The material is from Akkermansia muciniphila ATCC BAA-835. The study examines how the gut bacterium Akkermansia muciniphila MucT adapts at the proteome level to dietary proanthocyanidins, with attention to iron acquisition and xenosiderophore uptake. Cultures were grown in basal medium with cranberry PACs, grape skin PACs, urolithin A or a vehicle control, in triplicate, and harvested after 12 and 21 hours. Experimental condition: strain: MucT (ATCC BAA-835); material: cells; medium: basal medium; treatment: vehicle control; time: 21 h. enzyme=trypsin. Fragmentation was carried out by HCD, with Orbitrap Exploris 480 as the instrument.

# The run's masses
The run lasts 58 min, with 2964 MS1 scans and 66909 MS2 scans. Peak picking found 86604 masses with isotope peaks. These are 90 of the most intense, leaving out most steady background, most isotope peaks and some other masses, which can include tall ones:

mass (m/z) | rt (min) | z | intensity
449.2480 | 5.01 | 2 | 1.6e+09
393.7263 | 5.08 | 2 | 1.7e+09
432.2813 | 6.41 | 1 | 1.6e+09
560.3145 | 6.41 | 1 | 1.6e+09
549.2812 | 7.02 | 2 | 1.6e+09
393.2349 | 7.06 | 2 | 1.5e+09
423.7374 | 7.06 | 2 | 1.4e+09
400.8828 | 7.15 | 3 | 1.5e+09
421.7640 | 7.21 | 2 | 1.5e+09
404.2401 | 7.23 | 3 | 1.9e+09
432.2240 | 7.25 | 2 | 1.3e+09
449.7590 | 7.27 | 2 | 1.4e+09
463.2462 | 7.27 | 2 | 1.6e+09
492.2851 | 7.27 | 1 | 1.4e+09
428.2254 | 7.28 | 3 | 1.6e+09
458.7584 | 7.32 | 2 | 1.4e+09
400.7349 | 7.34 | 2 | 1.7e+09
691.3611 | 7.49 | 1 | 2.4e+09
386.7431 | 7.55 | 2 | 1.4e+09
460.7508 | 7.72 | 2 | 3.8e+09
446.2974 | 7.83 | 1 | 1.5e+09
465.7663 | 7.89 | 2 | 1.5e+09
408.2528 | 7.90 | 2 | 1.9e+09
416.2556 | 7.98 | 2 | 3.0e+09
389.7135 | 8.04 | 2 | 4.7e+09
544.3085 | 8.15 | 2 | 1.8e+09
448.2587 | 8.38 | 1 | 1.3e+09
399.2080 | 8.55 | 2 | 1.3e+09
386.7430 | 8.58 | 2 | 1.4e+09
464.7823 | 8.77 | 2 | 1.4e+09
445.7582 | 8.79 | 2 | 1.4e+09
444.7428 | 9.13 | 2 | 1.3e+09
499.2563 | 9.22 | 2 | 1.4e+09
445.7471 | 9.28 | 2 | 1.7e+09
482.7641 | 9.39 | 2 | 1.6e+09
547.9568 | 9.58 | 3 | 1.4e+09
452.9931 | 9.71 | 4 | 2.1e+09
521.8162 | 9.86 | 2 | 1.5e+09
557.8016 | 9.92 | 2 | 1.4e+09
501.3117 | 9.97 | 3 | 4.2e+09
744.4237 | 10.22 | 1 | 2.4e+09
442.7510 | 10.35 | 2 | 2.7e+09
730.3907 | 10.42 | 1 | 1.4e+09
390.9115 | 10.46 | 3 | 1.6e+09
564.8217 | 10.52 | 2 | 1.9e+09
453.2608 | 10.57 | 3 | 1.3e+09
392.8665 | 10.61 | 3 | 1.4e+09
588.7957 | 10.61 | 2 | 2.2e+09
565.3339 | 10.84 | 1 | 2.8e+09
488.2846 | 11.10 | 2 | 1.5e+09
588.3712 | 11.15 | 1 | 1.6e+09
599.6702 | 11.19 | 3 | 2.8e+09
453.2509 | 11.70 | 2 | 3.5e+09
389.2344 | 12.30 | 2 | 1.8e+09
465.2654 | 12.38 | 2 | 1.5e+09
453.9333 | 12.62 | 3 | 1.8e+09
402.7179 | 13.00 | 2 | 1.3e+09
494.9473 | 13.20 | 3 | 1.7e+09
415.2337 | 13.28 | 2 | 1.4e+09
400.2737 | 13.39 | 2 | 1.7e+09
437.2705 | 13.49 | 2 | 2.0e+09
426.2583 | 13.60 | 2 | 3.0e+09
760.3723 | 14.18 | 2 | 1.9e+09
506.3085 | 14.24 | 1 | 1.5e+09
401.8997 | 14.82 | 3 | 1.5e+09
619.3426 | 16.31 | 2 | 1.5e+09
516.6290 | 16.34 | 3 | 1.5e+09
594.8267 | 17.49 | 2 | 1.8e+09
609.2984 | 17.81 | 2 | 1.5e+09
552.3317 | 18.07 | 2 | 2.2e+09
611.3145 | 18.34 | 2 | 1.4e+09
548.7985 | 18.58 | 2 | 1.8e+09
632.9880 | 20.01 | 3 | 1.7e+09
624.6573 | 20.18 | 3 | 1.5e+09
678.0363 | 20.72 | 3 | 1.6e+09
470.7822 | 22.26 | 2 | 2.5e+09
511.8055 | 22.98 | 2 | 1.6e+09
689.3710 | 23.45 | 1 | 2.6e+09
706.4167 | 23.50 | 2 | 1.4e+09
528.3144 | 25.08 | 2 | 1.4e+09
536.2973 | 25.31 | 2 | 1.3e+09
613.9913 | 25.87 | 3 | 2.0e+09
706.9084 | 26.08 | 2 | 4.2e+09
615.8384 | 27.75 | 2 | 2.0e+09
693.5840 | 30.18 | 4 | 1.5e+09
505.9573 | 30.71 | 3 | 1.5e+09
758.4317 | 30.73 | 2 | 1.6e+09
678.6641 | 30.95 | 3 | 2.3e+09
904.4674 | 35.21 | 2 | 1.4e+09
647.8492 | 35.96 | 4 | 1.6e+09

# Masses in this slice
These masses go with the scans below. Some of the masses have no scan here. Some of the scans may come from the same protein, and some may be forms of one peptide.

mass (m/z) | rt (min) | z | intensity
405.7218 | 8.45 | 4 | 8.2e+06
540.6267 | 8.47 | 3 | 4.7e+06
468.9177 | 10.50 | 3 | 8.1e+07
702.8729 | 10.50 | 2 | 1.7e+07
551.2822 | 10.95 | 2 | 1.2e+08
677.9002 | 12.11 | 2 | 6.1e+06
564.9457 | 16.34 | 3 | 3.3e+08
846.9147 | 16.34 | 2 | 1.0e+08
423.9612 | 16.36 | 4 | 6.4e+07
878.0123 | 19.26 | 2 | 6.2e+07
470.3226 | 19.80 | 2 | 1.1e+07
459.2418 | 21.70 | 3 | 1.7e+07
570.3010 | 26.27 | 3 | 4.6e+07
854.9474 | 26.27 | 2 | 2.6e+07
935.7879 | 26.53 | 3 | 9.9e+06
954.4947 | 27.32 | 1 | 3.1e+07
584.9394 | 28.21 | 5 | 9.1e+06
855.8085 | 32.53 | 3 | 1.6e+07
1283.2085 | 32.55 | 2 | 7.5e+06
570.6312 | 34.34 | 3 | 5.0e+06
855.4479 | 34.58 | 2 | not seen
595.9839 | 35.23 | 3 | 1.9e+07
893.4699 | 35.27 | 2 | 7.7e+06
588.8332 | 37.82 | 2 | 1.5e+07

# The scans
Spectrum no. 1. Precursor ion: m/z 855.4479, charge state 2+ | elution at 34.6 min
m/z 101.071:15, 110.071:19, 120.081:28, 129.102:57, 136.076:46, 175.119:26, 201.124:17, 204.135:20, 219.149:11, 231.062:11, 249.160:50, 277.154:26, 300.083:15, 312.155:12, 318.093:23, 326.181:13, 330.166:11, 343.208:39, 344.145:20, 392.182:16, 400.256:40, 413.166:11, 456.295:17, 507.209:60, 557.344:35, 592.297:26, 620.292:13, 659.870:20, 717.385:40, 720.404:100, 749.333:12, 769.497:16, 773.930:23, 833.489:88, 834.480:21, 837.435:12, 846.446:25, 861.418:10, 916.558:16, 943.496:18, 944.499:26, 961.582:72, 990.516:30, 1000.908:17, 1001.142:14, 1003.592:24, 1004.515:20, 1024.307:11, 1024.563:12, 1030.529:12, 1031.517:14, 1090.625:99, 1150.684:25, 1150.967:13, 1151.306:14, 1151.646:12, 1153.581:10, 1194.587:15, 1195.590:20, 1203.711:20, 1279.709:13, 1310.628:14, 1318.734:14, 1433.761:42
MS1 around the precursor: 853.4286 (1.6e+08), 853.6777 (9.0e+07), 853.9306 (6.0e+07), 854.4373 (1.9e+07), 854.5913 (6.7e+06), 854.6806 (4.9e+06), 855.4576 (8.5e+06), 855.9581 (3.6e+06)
Candidates, best first:
#1 DDSLEFSFGAKLPVGK, 90%
Interpreted peaks: imm(F) at 120.081 | y1-H2O at 129.102 | y2 at 204.135 | b2 at 231.062 | b3-H2O at 300.083 | b3 at 318.093 | y4 at 400.256 | b4-H2O at 413.166 | y8 at 769.497 | precursor-H2O²⁺ at 846.446 | y9 at 916.558 | y10 at 1003.592 | y12 at 1279.709 | b12 at 1310.628

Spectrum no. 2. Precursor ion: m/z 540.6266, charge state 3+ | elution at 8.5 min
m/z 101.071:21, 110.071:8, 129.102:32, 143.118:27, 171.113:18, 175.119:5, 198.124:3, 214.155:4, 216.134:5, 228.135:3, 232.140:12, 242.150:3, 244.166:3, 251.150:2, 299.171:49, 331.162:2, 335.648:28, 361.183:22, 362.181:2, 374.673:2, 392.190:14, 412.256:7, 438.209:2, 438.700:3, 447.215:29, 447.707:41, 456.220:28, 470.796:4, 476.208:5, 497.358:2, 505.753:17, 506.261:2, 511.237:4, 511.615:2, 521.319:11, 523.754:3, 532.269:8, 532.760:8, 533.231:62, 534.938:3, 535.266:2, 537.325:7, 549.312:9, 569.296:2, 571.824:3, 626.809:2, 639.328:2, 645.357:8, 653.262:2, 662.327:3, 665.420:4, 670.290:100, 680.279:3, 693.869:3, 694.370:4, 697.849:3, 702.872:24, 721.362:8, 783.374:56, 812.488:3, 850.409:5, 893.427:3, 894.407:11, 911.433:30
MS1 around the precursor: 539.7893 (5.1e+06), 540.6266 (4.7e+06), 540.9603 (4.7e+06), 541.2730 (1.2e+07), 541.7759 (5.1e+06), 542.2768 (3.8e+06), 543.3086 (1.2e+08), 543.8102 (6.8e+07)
Candidates, best first:
#1 SKDFSDKFKHRPK, 90%
Interpreted peaks: imm(H) at 110.071 | y1-H2O at 129.102 | b2-H2O at 198.124 | b2 at 216.134 | y2 at 244.166 | b3 at 331.162 | y7²⁺ at 470.796 | y12³⁺ at 511.615 | y4 at 537.325 | y9²⁺ at 571.824 | y10²⁺ at 645.357 | y5 at 665.420 | y11-H2O²⁺ at 693.869 | y11-H2O²⁺ iso1 at 694.370 | y11²⁺ at 702.872 | y6 at 812.488

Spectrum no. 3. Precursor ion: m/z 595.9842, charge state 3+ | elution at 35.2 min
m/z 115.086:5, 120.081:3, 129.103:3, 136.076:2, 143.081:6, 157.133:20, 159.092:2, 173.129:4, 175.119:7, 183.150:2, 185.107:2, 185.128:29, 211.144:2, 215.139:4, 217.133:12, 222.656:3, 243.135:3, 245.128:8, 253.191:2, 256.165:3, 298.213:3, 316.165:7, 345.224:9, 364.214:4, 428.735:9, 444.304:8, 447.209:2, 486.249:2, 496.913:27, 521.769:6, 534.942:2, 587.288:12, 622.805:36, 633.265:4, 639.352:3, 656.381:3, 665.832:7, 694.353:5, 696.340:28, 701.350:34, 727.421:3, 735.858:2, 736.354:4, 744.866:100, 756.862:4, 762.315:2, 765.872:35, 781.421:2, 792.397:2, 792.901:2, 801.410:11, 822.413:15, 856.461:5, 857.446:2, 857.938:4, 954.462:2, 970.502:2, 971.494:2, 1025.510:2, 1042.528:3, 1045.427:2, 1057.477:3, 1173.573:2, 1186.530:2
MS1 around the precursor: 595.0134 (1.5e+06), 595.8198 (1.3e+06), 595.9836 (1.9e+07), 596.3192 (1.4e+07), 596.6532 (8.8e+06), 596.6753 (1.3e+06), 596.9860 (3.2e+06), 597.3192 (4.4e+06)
Candidates, best first:
#1 ALLPFAMADEAPDIRR, 99%
Interpreted peaks: imm(F) at 120.081 | a2 at 157.133 | y1 at 175.119 | int LP-CO at 183.150 | b2 at 185.128 | int LP at 211.144 | int PF-CO at 217.133 | y3²⁺ at 222.656 | int PF at 245.128 | b3 at 298.213 | int PFA at 316.165 | y6²⁺ at 364.214 | y7²⁺ at 428.735 | y3 at 444.304 | int PFAM at 447.209 | y8²⁺ at 486.249 | y13³⁺ at 496.913 | y9²⁺ at 521.769 | y10²⁺ at 587.288 | y11²⁺ at 622.805 | int PFAMAD at 633.265 | y5-NH3 at 639.352 | y5 at 656.381 | y12²⁺ at 696.340 | y6 at 727.421 | y13-H2O²⁺ at 735.858 | y13-NH3²⁺ at 736.354 | y13²⁺ at 744.866 | y14-H2O²⁺ at 792.397 | y14-NH3²⁺ at 792.901 | y14²⁺ at 801.410 | y7 at 856.461 | y8-NH3 at 954.462 | y8 at 971.494 | y9-NH3 at 1025.510 | y9 at 1042.528 | y10 at 1173.573
Apparently also in the isolation window: AALEACTRYLAYDLGR (3+), giving b2 at 143.081 | b3 at 256.165 | y3 at 345.224 | y6 at 694.353 | y8 at 970.502

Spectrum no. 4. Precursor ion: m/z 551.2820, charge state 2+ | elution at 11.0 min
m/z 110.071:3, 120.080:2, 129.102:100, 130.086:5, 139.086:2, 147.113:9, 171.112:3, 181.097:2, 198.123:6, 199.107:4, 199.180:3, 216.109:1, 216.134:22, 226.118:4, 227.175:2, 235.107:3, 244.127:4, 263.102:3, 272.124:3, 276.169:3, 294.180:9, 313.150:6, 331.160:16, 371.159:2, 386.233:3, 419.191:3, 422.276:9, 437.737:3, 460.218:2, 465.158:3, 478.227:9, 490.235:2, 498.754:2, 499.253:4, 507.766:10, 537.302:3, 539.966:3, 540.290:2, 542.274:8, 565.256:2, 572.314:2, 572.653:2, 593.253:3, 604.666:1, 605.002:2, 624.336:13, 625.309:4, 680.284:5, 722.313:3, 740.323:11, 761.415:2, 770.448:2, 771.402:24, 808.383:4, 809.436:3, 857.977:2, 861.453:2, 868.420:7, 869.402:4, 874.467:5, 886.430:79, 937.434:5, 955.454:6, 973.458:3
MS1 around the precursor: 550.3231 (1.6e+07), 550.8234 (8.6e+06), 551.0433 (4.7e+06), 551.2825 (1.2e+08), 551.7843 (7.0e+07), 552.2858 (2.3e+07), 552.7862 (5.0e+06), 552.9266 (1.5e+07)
Against scan 2, this peptide measures about 518.31 Da lighter. Shared peaks include that scan's b2 and b3. Shifted by that mass: that scan's y5 to 147.113 (y1 here), y6 to 294.180 (y2 here).
Candidates, best first:
#1 SKDFSDKFK, 99%
Interpreted peaks: imm(F) at 120.080 | y1-H2O at 129.102 | y1-NH3 at 130.086 | y1 at 147.113 | b2-H2O at 198.123 | b2-NH3 at 199.107 | b2 at 216.134 | int FS at 235.107 | int KD at 244.127 | int DF at 263.102 | y2-H2O at 276.169 | y2 at 294.180 | b3-H2O at 313.150 | b3 at 331.160 | y3 at 422.276 | b4-H2O at 460.218 | int DFSD at 465.158 | b4 at 478.227 | y8-NH3²⁺ at 499.253 | y8²⁺ at 507.766 | y4 at 537.302 | precursor-H2O²⁺ at 542.274 | b5 at 565.256 | y5 at 624.336 | b6 at 680.284 | y6 at 771.402 | b7 at 808.383 | y7-H2O at 868.420 | y7-NH3 at 869.402 | y7 at 886.430 | b8-H2O at 937.434 | b8 at 955.454

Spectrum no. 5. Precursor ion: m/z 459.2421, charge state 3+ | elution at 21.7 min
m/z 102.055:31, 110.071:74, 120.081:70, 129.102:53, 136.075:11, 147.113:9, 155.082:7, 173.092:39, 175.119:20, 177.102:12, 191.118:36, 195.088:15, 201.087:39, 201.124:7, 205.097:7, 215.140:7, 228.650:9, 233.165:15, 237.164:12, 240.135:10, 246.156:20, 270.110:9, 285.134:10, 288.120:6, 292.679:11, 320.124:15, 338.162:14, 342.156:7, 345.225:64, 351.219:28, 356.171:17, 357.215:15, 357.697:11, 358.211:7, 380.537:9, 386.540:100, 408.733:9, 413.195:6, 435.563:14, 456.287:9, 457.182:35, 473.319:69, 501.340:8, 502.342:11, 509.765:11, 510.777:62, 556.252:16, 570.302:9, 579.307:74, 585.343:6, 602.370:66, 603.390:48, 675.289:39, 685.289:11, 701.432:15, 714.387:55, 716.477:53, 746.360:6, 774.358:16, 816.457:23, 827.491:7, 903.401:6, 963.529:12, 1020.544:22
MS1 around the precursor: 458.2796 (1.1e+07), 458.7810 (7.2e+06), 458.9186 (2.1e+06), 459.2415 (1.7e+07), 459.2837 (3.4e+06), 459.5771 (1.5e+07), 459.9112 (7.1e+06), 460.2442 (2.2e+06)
Candidates, best first:
#1 AFHGFDVEKVAR, 99%
Interpreted peaks: imm(E) at 102.055 | imm(H) at 110.071 | imm(F) at 120.081 | y1 at 175.119 | int GF-CO at 177.102 | a2 at 191.118 | int HG at 195.088 | int GF at 205.097 | y4-NH3²⁺ at 228.650 | y4²⁺ at 237.164 | y2 at 246.156 | int FH at 285.134 | y5-H2O²⁺ at 292.679 | int GFD at 320.124 | b3-H2O at 338.162 | int FHG at 342.156 | y3 at 345.225 | y6²⁺ at 351.219 | b3 at 356.171 | int VEK at 357.215 | y10³⁺ at 386.540 | y7²⁺ at 408.733 | b4 at 413.195 | y11³⁺ at 435.563 | int HGFD at 457.182 | y4 at 473.319 | y9²⁺ at 510.777 | y10-H2O²⁺ at 570.302 | y10²⁺ at 579.307 | b6 at 675.289 | y6 at 701.432 | a7 at 746.360 | b7 at 774.358 | y7 at 816.457 | b8 at 903.401 | y8 at 963.529 | y9 at 1020.544

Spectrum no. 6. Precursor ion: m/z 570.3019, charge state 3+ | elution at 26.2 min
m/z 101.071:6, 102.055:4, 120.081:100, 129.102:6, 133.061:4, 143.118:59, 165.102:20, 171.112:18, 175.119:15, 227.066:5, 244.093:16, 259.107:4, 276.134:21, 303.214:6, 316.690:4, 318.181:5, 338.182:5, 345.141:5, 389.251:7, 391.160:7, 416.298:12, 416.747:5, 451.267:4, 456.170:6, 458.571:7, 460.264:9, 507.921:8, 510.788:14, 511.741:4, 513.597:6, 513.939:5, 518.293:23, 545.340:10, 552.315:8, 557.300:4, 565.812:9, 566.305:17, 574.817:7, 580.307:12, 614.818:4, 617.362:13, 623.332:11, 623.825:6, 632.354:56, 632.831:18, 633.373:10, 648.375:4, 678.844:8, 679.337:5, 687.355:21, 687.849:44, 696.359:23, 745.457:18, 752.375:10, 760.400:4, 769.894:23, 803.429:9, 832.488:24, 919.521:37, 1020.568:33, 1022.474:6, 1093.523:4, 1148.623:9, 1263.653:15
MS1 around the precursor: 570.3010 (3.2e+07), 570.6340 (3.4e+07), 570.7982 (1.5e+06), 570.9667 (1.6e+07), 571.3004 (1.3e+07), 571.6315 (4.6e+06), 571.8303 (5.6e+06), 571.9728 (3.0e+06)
Candidates, best first:
#1 GLFQDQTSSLSEIKR, 99%
Interpreted peaks: imm(Q) at 101.071 | imm(E) at 102.055 | imm(F) at 120.081 | a2 at 143.118 | b2 at 171.112 | y1 at 175.119 | int QD at 244.093 | int FQ at 276.134 | y2 at 303.214 | y5²⁺ at 316.690 | b3 at 318.181 | int DQT at 345.141 | int FQD at 391.160 | y3 at 416.298 | y7²⁺ at 416.747 | y8²⁺ at 460.264 | y9²⁺ at 510.788 | y13³⁺ at 513.597 | y4 at 545.340 | y10-H2O²⁺ at 565.812 | y10-NH3²⁺ at 566.305 | y10²⁺ at 574.817 | y12-H2O²⁺ at 687.355 | y12-NH3²⁺ at 687.849 | y12²⁺ at 696.359 | y6 at 745.457 | y13²⁺ at 769.894 | y7 at 832.488 | y8 at 919.521 | y9 at 1020.568 | y10 at 1148.623 | y11 at 1263.653

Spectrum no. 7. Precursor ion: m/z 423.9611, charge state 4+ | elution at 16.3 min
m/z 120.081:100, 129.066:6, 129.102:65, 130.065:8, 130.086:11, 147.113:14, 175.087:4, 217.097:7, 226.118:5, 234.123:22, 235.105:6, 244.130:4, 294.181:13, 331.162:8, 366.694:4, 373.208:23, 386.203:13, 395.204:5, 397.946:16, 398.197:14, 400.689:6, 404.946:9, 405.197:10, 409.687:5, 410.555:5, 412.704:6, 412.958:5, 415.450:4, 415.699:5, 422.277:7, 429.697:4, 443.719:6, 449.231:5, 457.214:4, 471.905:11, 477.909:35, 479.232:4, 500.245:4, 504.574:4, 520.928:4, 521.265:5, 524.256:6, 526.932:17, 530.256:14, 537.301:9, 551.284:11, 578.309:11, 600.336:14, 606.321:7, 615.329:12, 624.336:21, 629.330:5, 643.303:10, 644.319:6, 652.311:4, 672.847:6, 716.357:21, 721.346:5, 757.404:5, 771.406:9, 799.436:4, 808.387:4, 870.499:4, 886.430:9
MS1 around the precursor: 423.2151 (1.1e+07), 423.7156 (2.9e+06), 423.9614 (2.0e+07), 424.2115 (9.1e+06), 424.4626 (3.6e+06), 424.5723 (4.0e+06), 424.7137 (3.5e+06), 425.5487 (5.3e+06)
Relative to scan 4, the neutral mass is about 591.27 Da heavier. The peaks in common include that scan's y1, y2, y3, y4, y5, y6 and y7.
Candidates, best first:
#1 NFSDKSKDFSDKFK, 99%
Interpreted peaks: imm(F) at 120.081 | y1-H2O at 129.102 | y1-NH3 at 130.086 | y1 at 147.113 | a2 at 234.123 | int DK at 244.130 | y2 at 294.181 | int SDK at 331.162 | y6²⁺ at 386.203 | y10³⁺ at 410.555 | y3 at 422.277 | y7²⁺ at 443.719 | y12³⁺ at 477.909 | y13³⁺ at 526.932 | y4 at 537.301 | y9²⁺ at 551.284 | y5-H2O at 606.321 | y10²⁺ at 615.329 | y5 at 624.336 | y11²⁺ at 672.847 | y12²⁺ at 716.357 | y6 at 771.406 | y7 at 886.430

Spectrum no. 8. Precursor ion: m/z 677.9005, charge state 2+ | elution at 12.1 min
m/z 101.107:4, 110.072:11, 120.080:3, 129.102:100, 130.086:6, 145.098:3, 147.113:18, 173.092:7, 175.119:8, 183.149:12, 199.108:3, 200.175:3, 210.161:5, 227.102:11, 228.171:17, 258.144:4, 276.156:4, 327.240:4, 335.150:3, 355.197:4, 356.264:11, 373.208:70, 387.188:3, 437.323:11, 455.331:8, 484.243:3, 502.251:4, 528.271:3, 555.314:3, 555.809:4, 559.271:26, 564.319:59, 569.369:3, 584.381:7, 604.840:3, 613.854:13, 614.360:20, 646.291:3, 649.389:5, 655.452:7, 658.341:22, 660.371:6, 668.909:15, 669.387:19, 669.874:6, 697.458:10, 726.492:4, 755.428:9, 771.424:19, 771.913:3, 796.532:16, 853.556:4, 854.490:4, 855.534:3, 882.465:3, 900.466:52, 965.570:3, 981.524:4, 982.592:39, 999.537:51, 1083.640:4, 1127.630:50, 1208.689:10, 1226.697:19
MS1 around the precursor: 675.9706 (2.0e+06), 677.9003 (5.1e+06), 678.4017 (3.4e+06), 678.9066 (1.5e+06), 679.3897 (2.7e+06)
Candidates, best first:
#1 KVKVEIVGEPEK, 99%
Interpreted peaks: a1 at 101.107 | y1-H2O at 129.102 | y1-NH3 at 130.086 | y1 at 147.113 | int EP-CO at 199.108 | a2 at 200.175 | b2-H2O at 210.161 | int EP at 227.102 | b2 at 228.171 | y2-H2O at 258.144 | y2 at 276.156 | int VKV at 327.240 | y3-H2O at 355.197 | b3 at 356.264 | y3 at 373.208 | b4-H2O at 437.323 | b4 at 455.331 | y4-H2O at 484.243 | y4 at 502.251 | y10-H2O²⁺ at 555.314 | y10-NH3²⁺ at 555.809 | y5 at 559.271 | y10²⁺ at 564.319 | b5 at 584.381 | y11²⁺ at 613.854 | y11²⁺ iso1 at 614.360 | y6 at 658.341 | precursor-NH3²⁺ at 669.387 | b6 at 697.458 | y7 at 771.424 | b7 at 796.532 | b8 at 853.556 | y8 at 900.466 | b9-NH3 at 965.570 | y9-H2O at 981.524 | b9 at 982.592 | y9 at 999.537 | y10 at 1127.630 | b11 at 1208.689 | y11 at 1226.697

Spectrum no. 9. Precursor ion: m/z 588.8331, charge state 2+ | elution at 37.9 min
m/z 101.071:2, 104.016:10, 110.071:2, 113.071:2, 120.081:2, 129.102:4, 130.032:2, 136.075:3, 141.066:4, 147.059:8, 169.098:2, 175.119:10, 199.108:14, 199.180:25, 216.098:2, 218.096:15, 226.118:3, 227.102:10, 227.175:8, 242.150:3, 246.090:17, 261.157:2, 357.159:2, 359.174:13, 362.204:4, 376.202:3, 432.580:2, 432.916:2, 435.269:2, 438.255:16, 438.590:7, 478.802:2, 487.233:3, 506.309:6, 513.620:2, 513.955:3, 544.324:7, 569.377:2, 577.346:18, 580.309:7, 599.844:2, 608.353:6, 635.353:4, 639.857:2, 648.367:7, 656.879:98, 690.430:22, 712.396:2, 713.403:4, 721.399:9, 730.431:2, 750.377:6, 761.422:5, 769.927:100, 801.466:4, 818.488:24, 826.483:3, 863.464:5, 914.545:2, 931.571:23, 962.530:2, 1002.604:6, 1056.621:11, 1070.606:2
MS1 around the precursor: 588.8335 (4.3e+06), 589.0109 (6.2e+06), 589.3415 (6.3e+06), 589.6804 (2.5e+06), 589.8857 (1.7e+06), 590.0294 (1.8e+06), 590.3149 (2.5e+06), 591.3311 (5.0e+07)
Candidates, best first:
#1 C(+71.04)ALQLAAFIR, 90%
Interpreted peaks: imm(Q) at 101.071 | imm(F) at 120.081 | a1 at 147.059 | y1 at 175.119 | a2 at 218.096 | b2 at 246.090 | b3 at 359.174 | y3 at 435.269 | b4 at 487.233 | y4 at 506.309 | y5 at 577.346 | y6 at 690.430 | y7-NH3 at 801.466 | y7 at 818.488 | y8-NH3 at 914.545 | y8 at 931.571 | y9 at 1002.604

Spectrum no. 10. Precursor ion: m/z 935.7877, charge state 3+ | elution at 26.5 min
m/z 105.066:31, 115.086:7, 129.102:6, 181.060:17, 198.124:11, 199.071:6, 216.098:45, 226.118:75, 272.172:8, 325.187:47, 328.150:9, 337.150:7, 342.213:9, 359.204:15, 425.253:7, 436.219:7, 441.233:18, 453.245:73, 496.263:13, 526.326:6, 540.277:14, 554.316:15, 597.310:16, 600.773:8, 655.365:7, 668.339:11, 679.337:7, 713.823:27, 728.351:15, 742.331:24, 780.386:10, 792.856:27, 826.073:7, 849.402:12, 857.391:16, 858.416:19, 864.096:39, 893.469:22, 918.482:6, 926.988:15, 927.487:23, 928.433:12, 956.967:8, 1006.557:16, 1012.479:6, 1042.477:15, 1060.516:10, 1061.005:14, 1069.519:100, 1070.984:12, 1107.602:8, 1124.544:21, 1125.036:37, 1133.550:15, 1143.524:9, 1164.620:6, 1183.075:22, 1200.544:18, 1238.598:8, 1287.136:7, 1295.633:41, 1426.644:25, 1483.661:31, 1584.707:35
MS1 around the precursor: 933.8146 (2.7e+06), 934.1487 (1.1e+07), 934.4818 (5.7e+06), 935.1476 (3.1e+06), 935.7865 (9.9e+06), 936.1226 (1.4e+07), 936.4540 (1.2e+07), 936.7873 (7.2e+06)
Candidates, best first:
#1 SQPQVQPETLITGPEGTNAEMTHSRP, 99%
Interpreted peaks: int QP-CO at 198.124 | b2-NH3 at 199.071 | b2 at 216.098 | int QP at 226.118 | y2 at 272.172 | int PQV at 325.187 | int PET at 328.150 | y3 at 359.204 | int PETL at 441.233 | int QPQV at 453.245 | y4 at 496.263 | b5 at 540.277 | int PETLI at 554.316 | y5 at 597.310 | y11²⁺ at 600.773 | int PETLIT at 655.365 | b6 at 668.339 | int PQVQPE at 679.337 | y13²⁺ at 713.823 | y6 at 728.351 | y14²⁺ at 742.331 | y15²⁺ at 792.856 | y16²⁺ at 849.402 | y7 at 857.391 | y24³⁺ at 864.096 | y8 at 928.433 | y19-NH3²⁺ at 1012.479 | y9 at 1042.477 | y20-H2O²⁺ at 1060.516 | y20-NH3²⁺ at 1061.005 | y20²⁺ at 1069.519 | y21-H2O²⁺ at 1124.544 | y21-NH3²⁺ at 1125.036 | y21²⁺ at 1133.550 | y10 at 1143.524 | y22²⁺ at 1183.075 | y11 at 1200.544 | y23-NH3²⁺ at 1238.598 | y24²⁺ at 1295.633 | y13 at 1426.644 | y14 at 1483.661 | y15 at 1584.707

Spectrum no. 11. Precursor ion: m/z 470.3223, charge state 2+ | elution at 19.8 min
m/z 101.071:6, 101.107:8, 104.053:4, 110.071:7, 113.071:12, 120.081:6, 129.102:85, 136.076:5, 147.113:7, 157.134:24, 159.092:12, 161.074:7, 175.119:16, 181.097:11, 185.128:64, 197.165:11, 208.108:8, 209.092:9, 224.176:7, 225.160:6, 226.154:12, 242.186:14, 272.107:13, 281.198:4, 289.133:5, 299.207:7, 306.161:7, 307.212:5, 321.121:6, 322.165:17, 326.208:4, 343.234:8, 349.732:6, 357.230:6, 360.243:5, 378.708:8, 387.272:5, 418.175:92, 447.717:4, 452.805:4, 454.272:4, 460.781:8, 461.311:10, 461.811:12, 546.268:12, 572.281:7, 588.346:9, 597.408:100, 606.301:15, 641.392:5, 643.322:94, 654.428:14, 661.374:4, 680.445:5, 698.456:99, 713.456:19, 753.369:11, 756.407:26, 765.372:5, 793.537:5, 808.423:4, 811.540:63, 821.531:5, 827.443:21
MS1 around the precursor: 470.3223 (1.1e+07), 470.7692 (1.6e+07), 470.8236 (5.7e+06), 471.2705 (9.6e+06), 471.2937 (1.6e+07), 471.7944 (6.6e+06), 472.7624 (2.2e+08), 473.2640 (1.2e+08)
Candidates, best first:
#1 KLTPLLVR, 99%
Interpreted peaks: a1 at 101.107 | y1 at 175.119 | b2-H2O at 224.176 | b2-NH3 at 225.160 | b2 at 242.186 | y5²⁺ at 299.207 | b3-NH3 at 326.208 | b3 at 343.234 | y6²⁺ at 349.732 | y3 at 387.272 | precursor-H2O²⁺ at 461.311 | precursor-NH3²⁺ at 461.811 | y5 at 597.408 | y6-H2O at 680.445 | y6 at 698.456 | y7 at 811.540

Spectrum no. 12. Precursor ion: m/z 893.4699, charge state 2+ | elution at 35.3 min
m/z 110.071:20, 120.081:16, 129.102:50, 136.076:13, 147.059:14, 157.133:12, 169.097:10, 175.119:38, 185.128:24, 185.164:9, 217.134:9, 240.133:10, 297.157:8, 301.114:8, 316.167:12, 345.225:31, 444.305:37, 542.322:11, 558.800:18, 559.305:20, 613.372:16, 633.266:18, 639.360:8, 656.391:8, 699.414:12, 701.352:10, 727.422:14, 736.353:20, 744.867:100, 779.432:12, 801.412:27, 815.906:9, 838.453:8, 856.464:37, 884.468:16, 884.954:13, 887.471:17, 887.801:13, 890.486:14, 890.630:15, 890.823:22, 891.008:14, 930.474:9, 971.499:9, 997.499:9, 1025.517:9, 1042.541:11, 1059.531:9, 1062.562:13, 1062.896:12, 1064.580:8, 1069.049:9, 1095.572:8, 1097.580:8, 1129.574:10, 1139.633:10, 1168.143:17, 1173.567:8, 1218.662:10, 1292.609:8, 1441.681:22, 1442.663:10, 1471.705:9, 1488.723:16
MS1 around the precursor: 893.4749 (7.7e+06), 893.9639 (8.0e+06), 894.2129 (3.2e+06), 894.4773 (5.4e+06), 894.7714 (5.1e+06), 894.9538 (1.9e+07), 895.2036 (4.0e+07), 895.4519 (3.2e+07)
The same neutral mass as scan 3, in a different charge state and at about the same time. Recurring here: scan 3's y5, y6, y7, y8, y9, y10, y13²⁺ and y14²⁺.
Candidates, best first:
#1 ALLPFAMADEAPDIRR, 99%
Interpreted peaks: imm(F) at 120.081 | a2 at 157.133 | int AP at 169.097 | y1 at 175.119 | b2 at 185.128 | int PFA at 316.167 | y3 at 444.305 | b6 at 613.372 | int PFAMAD at 633.266 | y5-NH3 at 639.360 | y5 at 656.391 | y6 at 727.422 | y13-NH3²⁺ at 736.353 | y13²⁺ at 744.867 | y14²⁺ at 801.412 | y7-H2O at 838.453 | y7 at 856.464 | precursor-H2O²⁺ at 884.468 | precursor-NH3²⁺ at 884.954 | b9 at 930.474 | y8 at 971.499 | y9-NH3 at 1025.517 | y9 at 1042.541 | b10 at 1059.531 | y10 at 1173.567 | y13-NH3 at 1471.705 | y13 at 1488.723

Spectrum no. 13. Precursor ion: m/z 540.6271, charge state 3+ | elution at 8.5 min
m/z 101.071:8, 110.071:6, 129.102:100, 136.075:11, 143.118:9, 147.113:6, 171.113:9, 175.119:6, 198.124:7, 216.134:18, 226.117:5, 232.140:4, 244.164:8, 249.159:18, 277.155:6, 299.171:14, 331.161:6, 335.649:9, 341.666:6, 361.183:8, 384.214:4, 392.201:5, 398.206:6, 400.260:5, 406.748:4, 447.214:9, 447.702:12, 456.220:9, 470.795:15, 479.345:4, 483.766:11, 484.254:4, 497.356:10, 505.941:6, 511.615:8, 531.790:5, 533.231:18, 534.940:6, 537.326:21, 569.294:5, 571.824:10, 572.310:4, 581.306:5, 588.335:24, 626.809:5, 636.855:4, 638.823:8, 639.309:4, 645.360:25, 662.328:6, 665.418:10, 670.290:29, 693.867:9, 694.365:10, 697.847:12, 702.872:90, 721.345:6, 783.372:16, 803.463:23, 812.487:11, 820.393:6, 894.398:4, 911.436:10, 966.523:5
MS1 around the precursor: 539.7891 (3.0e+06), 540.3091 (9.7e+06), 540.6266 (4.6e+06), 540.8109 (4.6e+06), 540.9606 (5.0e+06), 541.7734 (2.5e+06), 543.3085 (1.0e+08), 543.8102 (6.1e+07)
Same precursor as scan 2 and at about the same time. The peaks in common include scan 2's y4, y5, y6, y7²⁺, y9²⁺, y10²⁺, y11²⁺ and y12³⁺.
Candidates, best first:
#1 SKDFSDKFKHRPK, 99%
Interpreted peaks: imm(H) at 110.071 | y1-H2O at 129.102 | y1 at 147.113 | b2-H2O at 198.124 | b2 at 216.134 | y2 at 244.164 | b3 at 331.161 | y6²⁺ at 406.748 | y7²⁺ at 470.795 | y12³⁺ at 511.615 | y4 at 537.326 | y9²⁺ at 571.824 | y10²⁺ at 645.360 | y5 at 665.418 | y11-H2O²⁺ at 693.867 | y11-NH3²⁺ at 694.365 | y11²⁺ at 702.872 | y6 at 812.487

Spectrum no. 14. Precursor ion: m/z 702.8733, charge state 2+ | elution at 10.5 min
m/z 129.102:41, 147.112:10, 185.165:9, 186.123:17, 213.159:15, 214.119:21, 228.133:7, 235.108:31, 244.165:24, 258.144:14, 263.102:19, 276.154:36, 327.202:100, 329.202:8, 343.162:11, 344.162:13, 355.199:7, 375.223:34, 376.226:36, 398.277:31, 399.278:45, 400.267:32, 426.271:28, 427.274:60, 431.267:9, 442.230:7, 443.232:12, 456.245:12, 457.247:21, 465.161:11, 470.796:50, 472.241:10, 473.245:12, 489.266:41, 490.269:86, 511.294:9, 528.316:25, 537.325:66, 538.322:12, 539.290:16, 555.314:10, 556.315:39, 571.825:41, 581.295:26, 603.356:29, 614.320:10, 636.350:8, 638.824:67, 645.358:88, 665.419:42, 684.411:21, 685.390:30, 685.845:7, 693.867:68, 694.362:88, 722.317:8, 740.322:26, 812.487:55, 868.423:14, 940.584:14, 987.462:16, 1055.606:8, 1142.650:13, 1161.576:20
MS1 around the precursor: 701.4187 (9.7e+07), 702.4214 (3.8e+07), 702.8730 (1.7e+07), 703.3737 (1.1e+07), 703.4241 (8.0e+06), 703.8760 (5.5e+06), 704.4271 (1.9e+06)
Compared with scan 2, this peptide measures about 215.13 Da lighter. The peaks in common include scan 2's y2, y4, y5, y6, y7²⁺, y9²⁺ and y10²⁺.
Candidates, best first:
#1 DFSDKFKHRPK, 99%
Interpreted peaks: y1-H2O at 129.102 | y1 at 147.112 | a2 at 235.108 | y2 at 244.165 | b2 at 263.102 | y3 at 400.267 | b4 at 465.161 | y7²⁺ at 470.796 | y4 at 537.325 | y9²⁺ at 571.825 | b9²⁺ at 581.295 | y10-H2O²⁺ at 636.350 | y10²⁺ at 645.358 | y5 at 665.419 | precursor-H2O²⁺ at 693.867 | precursor-NH3²⁺ at 694.362 | b6-H2O at 722.317 | b6 at 740.322 | y6 at 812.487 | b7 at 868.423 | y7 at 940.584 | b8-H2O at 987.462 | y8 at 1055.606 | y9 at 1142.650 | b9 at 1161.576

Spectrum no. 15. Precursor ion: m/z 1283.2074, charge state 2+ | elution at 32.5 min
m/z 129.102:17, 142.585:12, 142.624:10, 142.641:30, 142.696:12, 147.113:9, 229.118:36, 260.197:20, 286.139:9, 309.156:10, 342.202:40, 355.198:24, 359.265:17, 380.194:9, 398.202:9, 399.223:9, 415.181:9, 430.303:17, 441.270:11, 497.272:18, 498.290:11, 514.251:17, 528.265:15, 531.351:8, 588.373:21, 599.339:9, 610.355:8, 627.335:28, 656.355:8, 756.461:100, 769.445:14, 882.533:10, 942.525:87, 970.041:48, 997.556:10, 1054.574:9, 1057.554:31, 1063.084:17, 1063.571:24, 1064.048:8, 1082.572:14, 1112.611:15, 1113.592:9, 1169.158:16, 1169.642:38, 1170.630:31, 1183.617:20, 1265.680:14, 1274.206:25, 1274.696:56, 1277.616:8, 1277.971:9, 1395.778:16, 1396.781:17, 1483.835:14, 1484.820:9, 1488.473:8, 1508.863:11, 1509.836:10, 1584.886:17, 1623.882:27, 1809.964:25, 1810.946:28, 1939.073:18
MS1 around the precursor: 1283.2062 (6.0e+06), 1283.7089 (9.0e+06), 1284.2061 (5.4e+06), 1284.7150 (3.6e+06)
Candidates, best first:
#1 VEIVGEPEKTSLLLDGEPAGTAVLK, 99%
Interpreted peaks: y1-H2O at 129.102 | y1 at 147.113 | b2 at 229.118 | y2 at 260.197 | int VGE at 286.139 | b3 at 342.202 | int PEK at 355.198 | y3 at 359.265 | int PAGTA at 398.202 | int EIVG at 399.223 | int LDGE at 415.181 | y4 at 430.303 | b4 at 441.270 | int PAGTAV at 497.272 | b5 at 498.290 | y5 at 531.351 | y6 at 588.373 | a6 at 599.339 | b6 at 627.335 | y8 at 756.461 | y10 at 942.525 | y19²⁺ at 970.041 | a10 at 1054.574 | y11 at 1057.554 | y21²⁺ at 1063.084 | b10 at 1082.572 | y22²⁺ at 1112.611 | y23²⁺ at 1169.158 | y12 at 1170.630 | precursor-H2O²⁺ at 1274.206 | precursor-NH3²⁺ at 1274.696 | b13 at 1395.778 | b13 iso1 at 1396.781 | y15 at 1483.835 | b14 at 1508.863 | y16 at 1584.886 | b15 at 1623.882 | b17 at 1809.964 | y19 at 1939.073

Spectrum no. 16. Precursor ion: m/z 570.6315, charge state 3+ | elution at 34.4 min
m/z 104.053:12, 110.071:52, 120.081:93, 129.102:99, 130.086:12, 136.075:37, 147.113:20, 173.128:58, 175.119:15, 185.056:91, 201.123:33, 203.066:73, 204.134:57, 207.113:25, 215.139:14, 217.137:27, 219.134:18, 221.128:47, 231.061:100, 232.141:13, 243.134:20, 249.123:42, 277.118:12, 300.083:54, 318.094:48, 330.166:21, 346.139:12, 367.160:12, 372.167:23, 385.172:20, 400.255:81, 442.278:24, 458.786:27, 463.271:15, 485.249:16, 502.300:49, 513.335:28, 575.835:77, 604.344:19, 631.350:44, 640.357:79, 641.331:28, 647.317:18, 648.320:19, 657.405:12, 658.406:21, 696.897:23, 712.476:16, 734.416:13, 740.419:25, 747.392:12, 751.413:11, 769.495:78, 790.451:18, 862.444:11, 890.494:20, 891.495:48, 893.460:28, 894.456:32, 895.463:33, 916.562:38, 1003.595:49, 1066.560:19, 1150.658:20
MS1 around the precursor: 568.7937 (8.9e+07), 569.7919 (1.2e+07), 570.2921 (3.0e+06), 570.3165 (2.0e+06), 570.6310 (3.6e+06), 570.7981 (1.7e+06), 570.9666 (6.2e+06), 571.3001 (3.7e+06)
Same neutral mass as scan 1, in a different charge state and at about the same time. The peaks in common include that scan's b2, b3, y2, y4, y8, y9 and y10.
Candidates, best first:
#1 DDSLEFSFGAKLPVGK, 99%
Interpreted peaks: imm(F) at 120.081 | y1-H2O at 129.102 | y1-NH3 at 130.086 | y1 at 147.113 | int SL-CO at 173.128 | int SL at 201.123 | a2 at 203.066 | y2 at 204.134 | int LE-CO at 215.139 | b2 at 231.061 | int LE at 243.134 | int EF-CO at 249.123 | int EF at 277.118 | b3-H2O at 300.083 | b3 at 318.094 | int SLE at 330.166 | y4 at 400.255 | y9²⁺ at 458.786 | y10²⁺ at 502.300 | y5 at 513.335 | y11²⁺ at 575.835 | y12-H2O²⁺ at 631.350 | y12²⁺ at 640.357 | y13²⁺ at 696.897 | y7 at 712.476 | y14²⁺ at 740.419 | y8 at 769.495 | y9 at 916.562 | y10 at 1003.595 | y11 at 1150.658

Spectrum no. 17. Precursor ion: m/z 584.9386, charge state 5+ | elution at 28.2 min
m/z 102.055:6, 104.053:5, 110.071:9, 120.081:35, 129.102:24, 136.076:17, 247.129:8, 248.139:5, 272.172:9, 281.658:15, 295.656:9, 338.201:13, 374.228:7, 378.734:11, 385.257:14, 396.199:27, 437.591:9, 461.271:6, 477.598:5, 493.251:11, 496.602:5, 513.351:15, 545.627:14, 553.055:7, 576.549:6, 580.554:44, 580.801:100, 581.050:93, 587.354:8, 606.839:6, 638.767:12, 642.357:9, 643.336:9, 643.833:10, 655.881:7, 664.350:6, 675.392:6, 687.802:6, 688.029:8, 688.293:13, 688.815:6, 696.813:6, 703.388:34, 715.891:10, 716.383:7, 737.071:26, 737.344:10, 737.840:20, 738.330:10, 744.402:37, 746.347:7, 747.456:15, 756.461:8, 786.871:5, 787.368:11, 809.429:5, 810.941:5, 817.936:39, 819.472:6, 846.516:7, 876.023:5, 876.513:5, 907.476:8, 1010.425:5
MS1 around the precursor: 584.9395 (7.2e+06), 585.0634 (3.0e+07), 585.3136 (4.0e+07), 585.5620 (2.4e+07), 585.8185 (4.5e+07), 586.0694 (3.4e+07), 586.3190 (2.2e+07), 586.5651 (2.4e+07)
Candidates, best first:
#1 KVKVEIVGEPEKTSLLLDGEPAGTAVLK, 60%
Interpreted peaks: imm(E) at 102.055 | y1-H2O at 129.102 | y8²⁺ at 378.734 | y13²⁺ at 642.357 | y8 at 756.461 | b15²⁺ at 819.472 | b16²⁺ at 876.023
Apparently also in the isolation window: QFAHDLDEAHEVVVYAKLPR (4+), giving y2 at 272.172 | y3 at 385.257 | y4 at 513.351 | y6 at 747.456 | y7 at 846.516

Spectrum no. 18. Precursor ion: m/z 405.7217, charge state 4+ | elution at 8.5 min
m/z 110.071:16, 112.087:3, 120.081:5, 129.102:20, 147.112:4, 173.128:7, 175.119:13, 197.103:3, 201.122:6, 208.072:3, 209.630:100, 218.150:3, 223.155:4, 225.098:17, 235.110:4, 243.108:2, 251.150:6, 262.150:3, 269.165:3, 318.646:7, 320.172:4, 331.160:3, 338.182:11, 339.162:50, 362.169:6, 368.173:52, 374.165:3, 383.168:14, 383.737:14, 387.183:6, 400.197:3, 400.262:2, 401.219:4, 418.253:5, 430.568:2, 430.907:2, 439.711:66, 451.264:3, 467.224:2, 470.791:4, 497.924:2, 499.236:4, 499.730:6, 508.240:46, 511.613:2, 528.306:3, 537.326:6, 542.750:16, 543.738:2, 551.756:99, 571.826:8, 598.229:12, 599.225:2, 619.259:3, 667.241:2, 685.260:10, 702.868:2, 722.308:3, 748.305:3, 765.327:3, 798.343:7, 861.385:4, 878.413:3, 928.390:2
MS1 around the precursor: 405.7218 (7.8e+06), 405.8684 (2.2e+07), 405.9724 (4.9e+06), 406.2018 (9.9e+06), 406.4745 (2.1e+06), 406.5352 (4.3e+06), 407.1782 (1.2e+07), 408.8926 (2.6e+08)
The same neutral mass as scan 2, in a different charge state and at about the same time. Shared peaks include scan 2's b3, y4, y7²⁺, y9²⁺, y11²⁺ and y12³⁺.
Candidates, best first:
#1 SKDFSDKFKHRPK, 90%
Interpreted peaks: imm(H) at 110.071 | imm(R-NH3) at 112.087 | imm(F) at 120.081 | y1-H2O at 129.102 | y1 at 147.112 | y4²⁺ at 269.165 | b3 at 331.160 | y3 at 400.262 | precursor-H2O⁴⁺ at 401.219 | y10³⁺ at 430.568 | y7²⁺ at 470.791 | y12³⁺ at 511.613 | y8²⁺ at 528.306 | y4 at 537.326 | y9²⁺ at 571.826 | y11²⁺ at 702.868
Apparently also in the isolation window: ISHLECDSRR (3+), giving y1 at 175.119 | b2 at 201.122 | b3 at 338.182 | y3 at 418.253 | b4 at 451.264 | y6 at 765.327 | b7 at 798.343 | y7 at 878.413

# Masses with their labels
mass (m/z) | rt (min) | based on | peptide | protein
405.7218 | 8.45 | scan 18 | SKDFSDKFKHRPK | Amuc_2136
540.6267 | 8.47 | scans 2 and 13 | SKDFSDKFKHRPK | Amuc_2136
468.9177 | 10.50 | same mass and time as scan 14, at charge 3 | DFSDKFKHRPK | Amuc_2136
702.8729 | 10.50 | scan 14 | DFSDKFKHRPK | Amuc_2136
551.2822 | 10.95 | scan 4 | SKDFSDKFK | Amuc_2136
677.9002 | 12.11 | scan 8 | KVKVEIVGEPEK | Amuc_2136
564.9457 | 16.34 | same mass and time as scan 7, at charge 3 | NFSDKSKDFSDKFK | Amuc_2136
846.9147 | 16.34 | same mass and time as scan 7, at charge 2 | NFSDKSKDFSDKFK | Amuc_2136
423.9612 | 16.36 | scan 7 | NFSDKSKDFSDKFK | Amuc_2136
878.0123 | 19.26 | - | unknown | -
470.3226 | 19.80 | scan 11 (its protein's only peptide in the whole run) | KLTPLLVR | Sodium/hydrogen exchanger (B2URL8) (rests on one peptide)
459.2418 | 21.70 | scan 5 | AFHGFDVEKVAR | DNA-3-methyladenine glycosylase I (B2UP31)
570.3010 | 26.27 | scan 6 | GLFQDQTSSLSEIKR | Uncharacterized protein (B2URL2)
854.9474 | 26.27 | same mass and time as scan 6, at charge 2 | GLFQDQTSSLSEIKR | Uncharacterized protein (B2URL2)
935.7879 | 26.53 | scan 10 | SQPQVQPETLITGPEGTNAEMTHSRP | DNA-3-methyladenine glycosylase I (B2UP31)
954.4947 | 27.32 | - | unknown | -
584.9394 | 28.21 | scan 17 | KVKVEIVGEPEKTSLLLDGEPAGTAVLK (uncertain) | Amuc_2136, if the peptide is right
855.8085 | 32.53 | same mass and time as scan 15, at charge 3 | VEIVGEPEKTSLLLDGEPAGTAVLK | Amuc_2136
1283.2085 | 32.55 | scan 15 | VEIVGEPEKTSLLLDGEPAGTAVLK | Amuc_2136
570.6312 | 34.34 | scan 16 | DDSLEFSFGAKLPVGK | Amuc_2136
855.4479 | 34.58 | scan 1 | DDSLEFSFGAKLPVGK | Amuc_2136
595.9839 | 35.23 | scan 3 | ALLPFAMADEAPDIRR | Uncharacterized protein (B2URL2)
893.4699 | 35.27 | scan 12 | ALLPFAMADEAPDIRR | Uncharacterized protein (B2URL2)
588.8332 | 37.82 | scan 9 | C(+71.04)ALQLAAFIR | Uncharacterized protein (B2URL2)

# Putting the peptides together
- Scans 1, 2, 4, 7, 8, 13, 14, 15, 16 and 18: 7 peptides of Beta-hexosaminidase Amuc_2136 (Amuc_2136, B2UPR7). These scans cover residues 666-727 of its 756 residues. Scan 17 may belong here too.
- Scans 3, 6, 9 and 12: 3 peptides of Uncharacterized protein (Amuc_1272, B2URL2). These scans cover residues 2-16, 75-84 and 93-108 of its 278 residues.
- Scans 5 and 10: 2 peptides of DNA-3-methyladenine glycosylase I (Amuc_1991, B2UP31). These scans cover residues 64-75 and 195-220 of its 220 residues.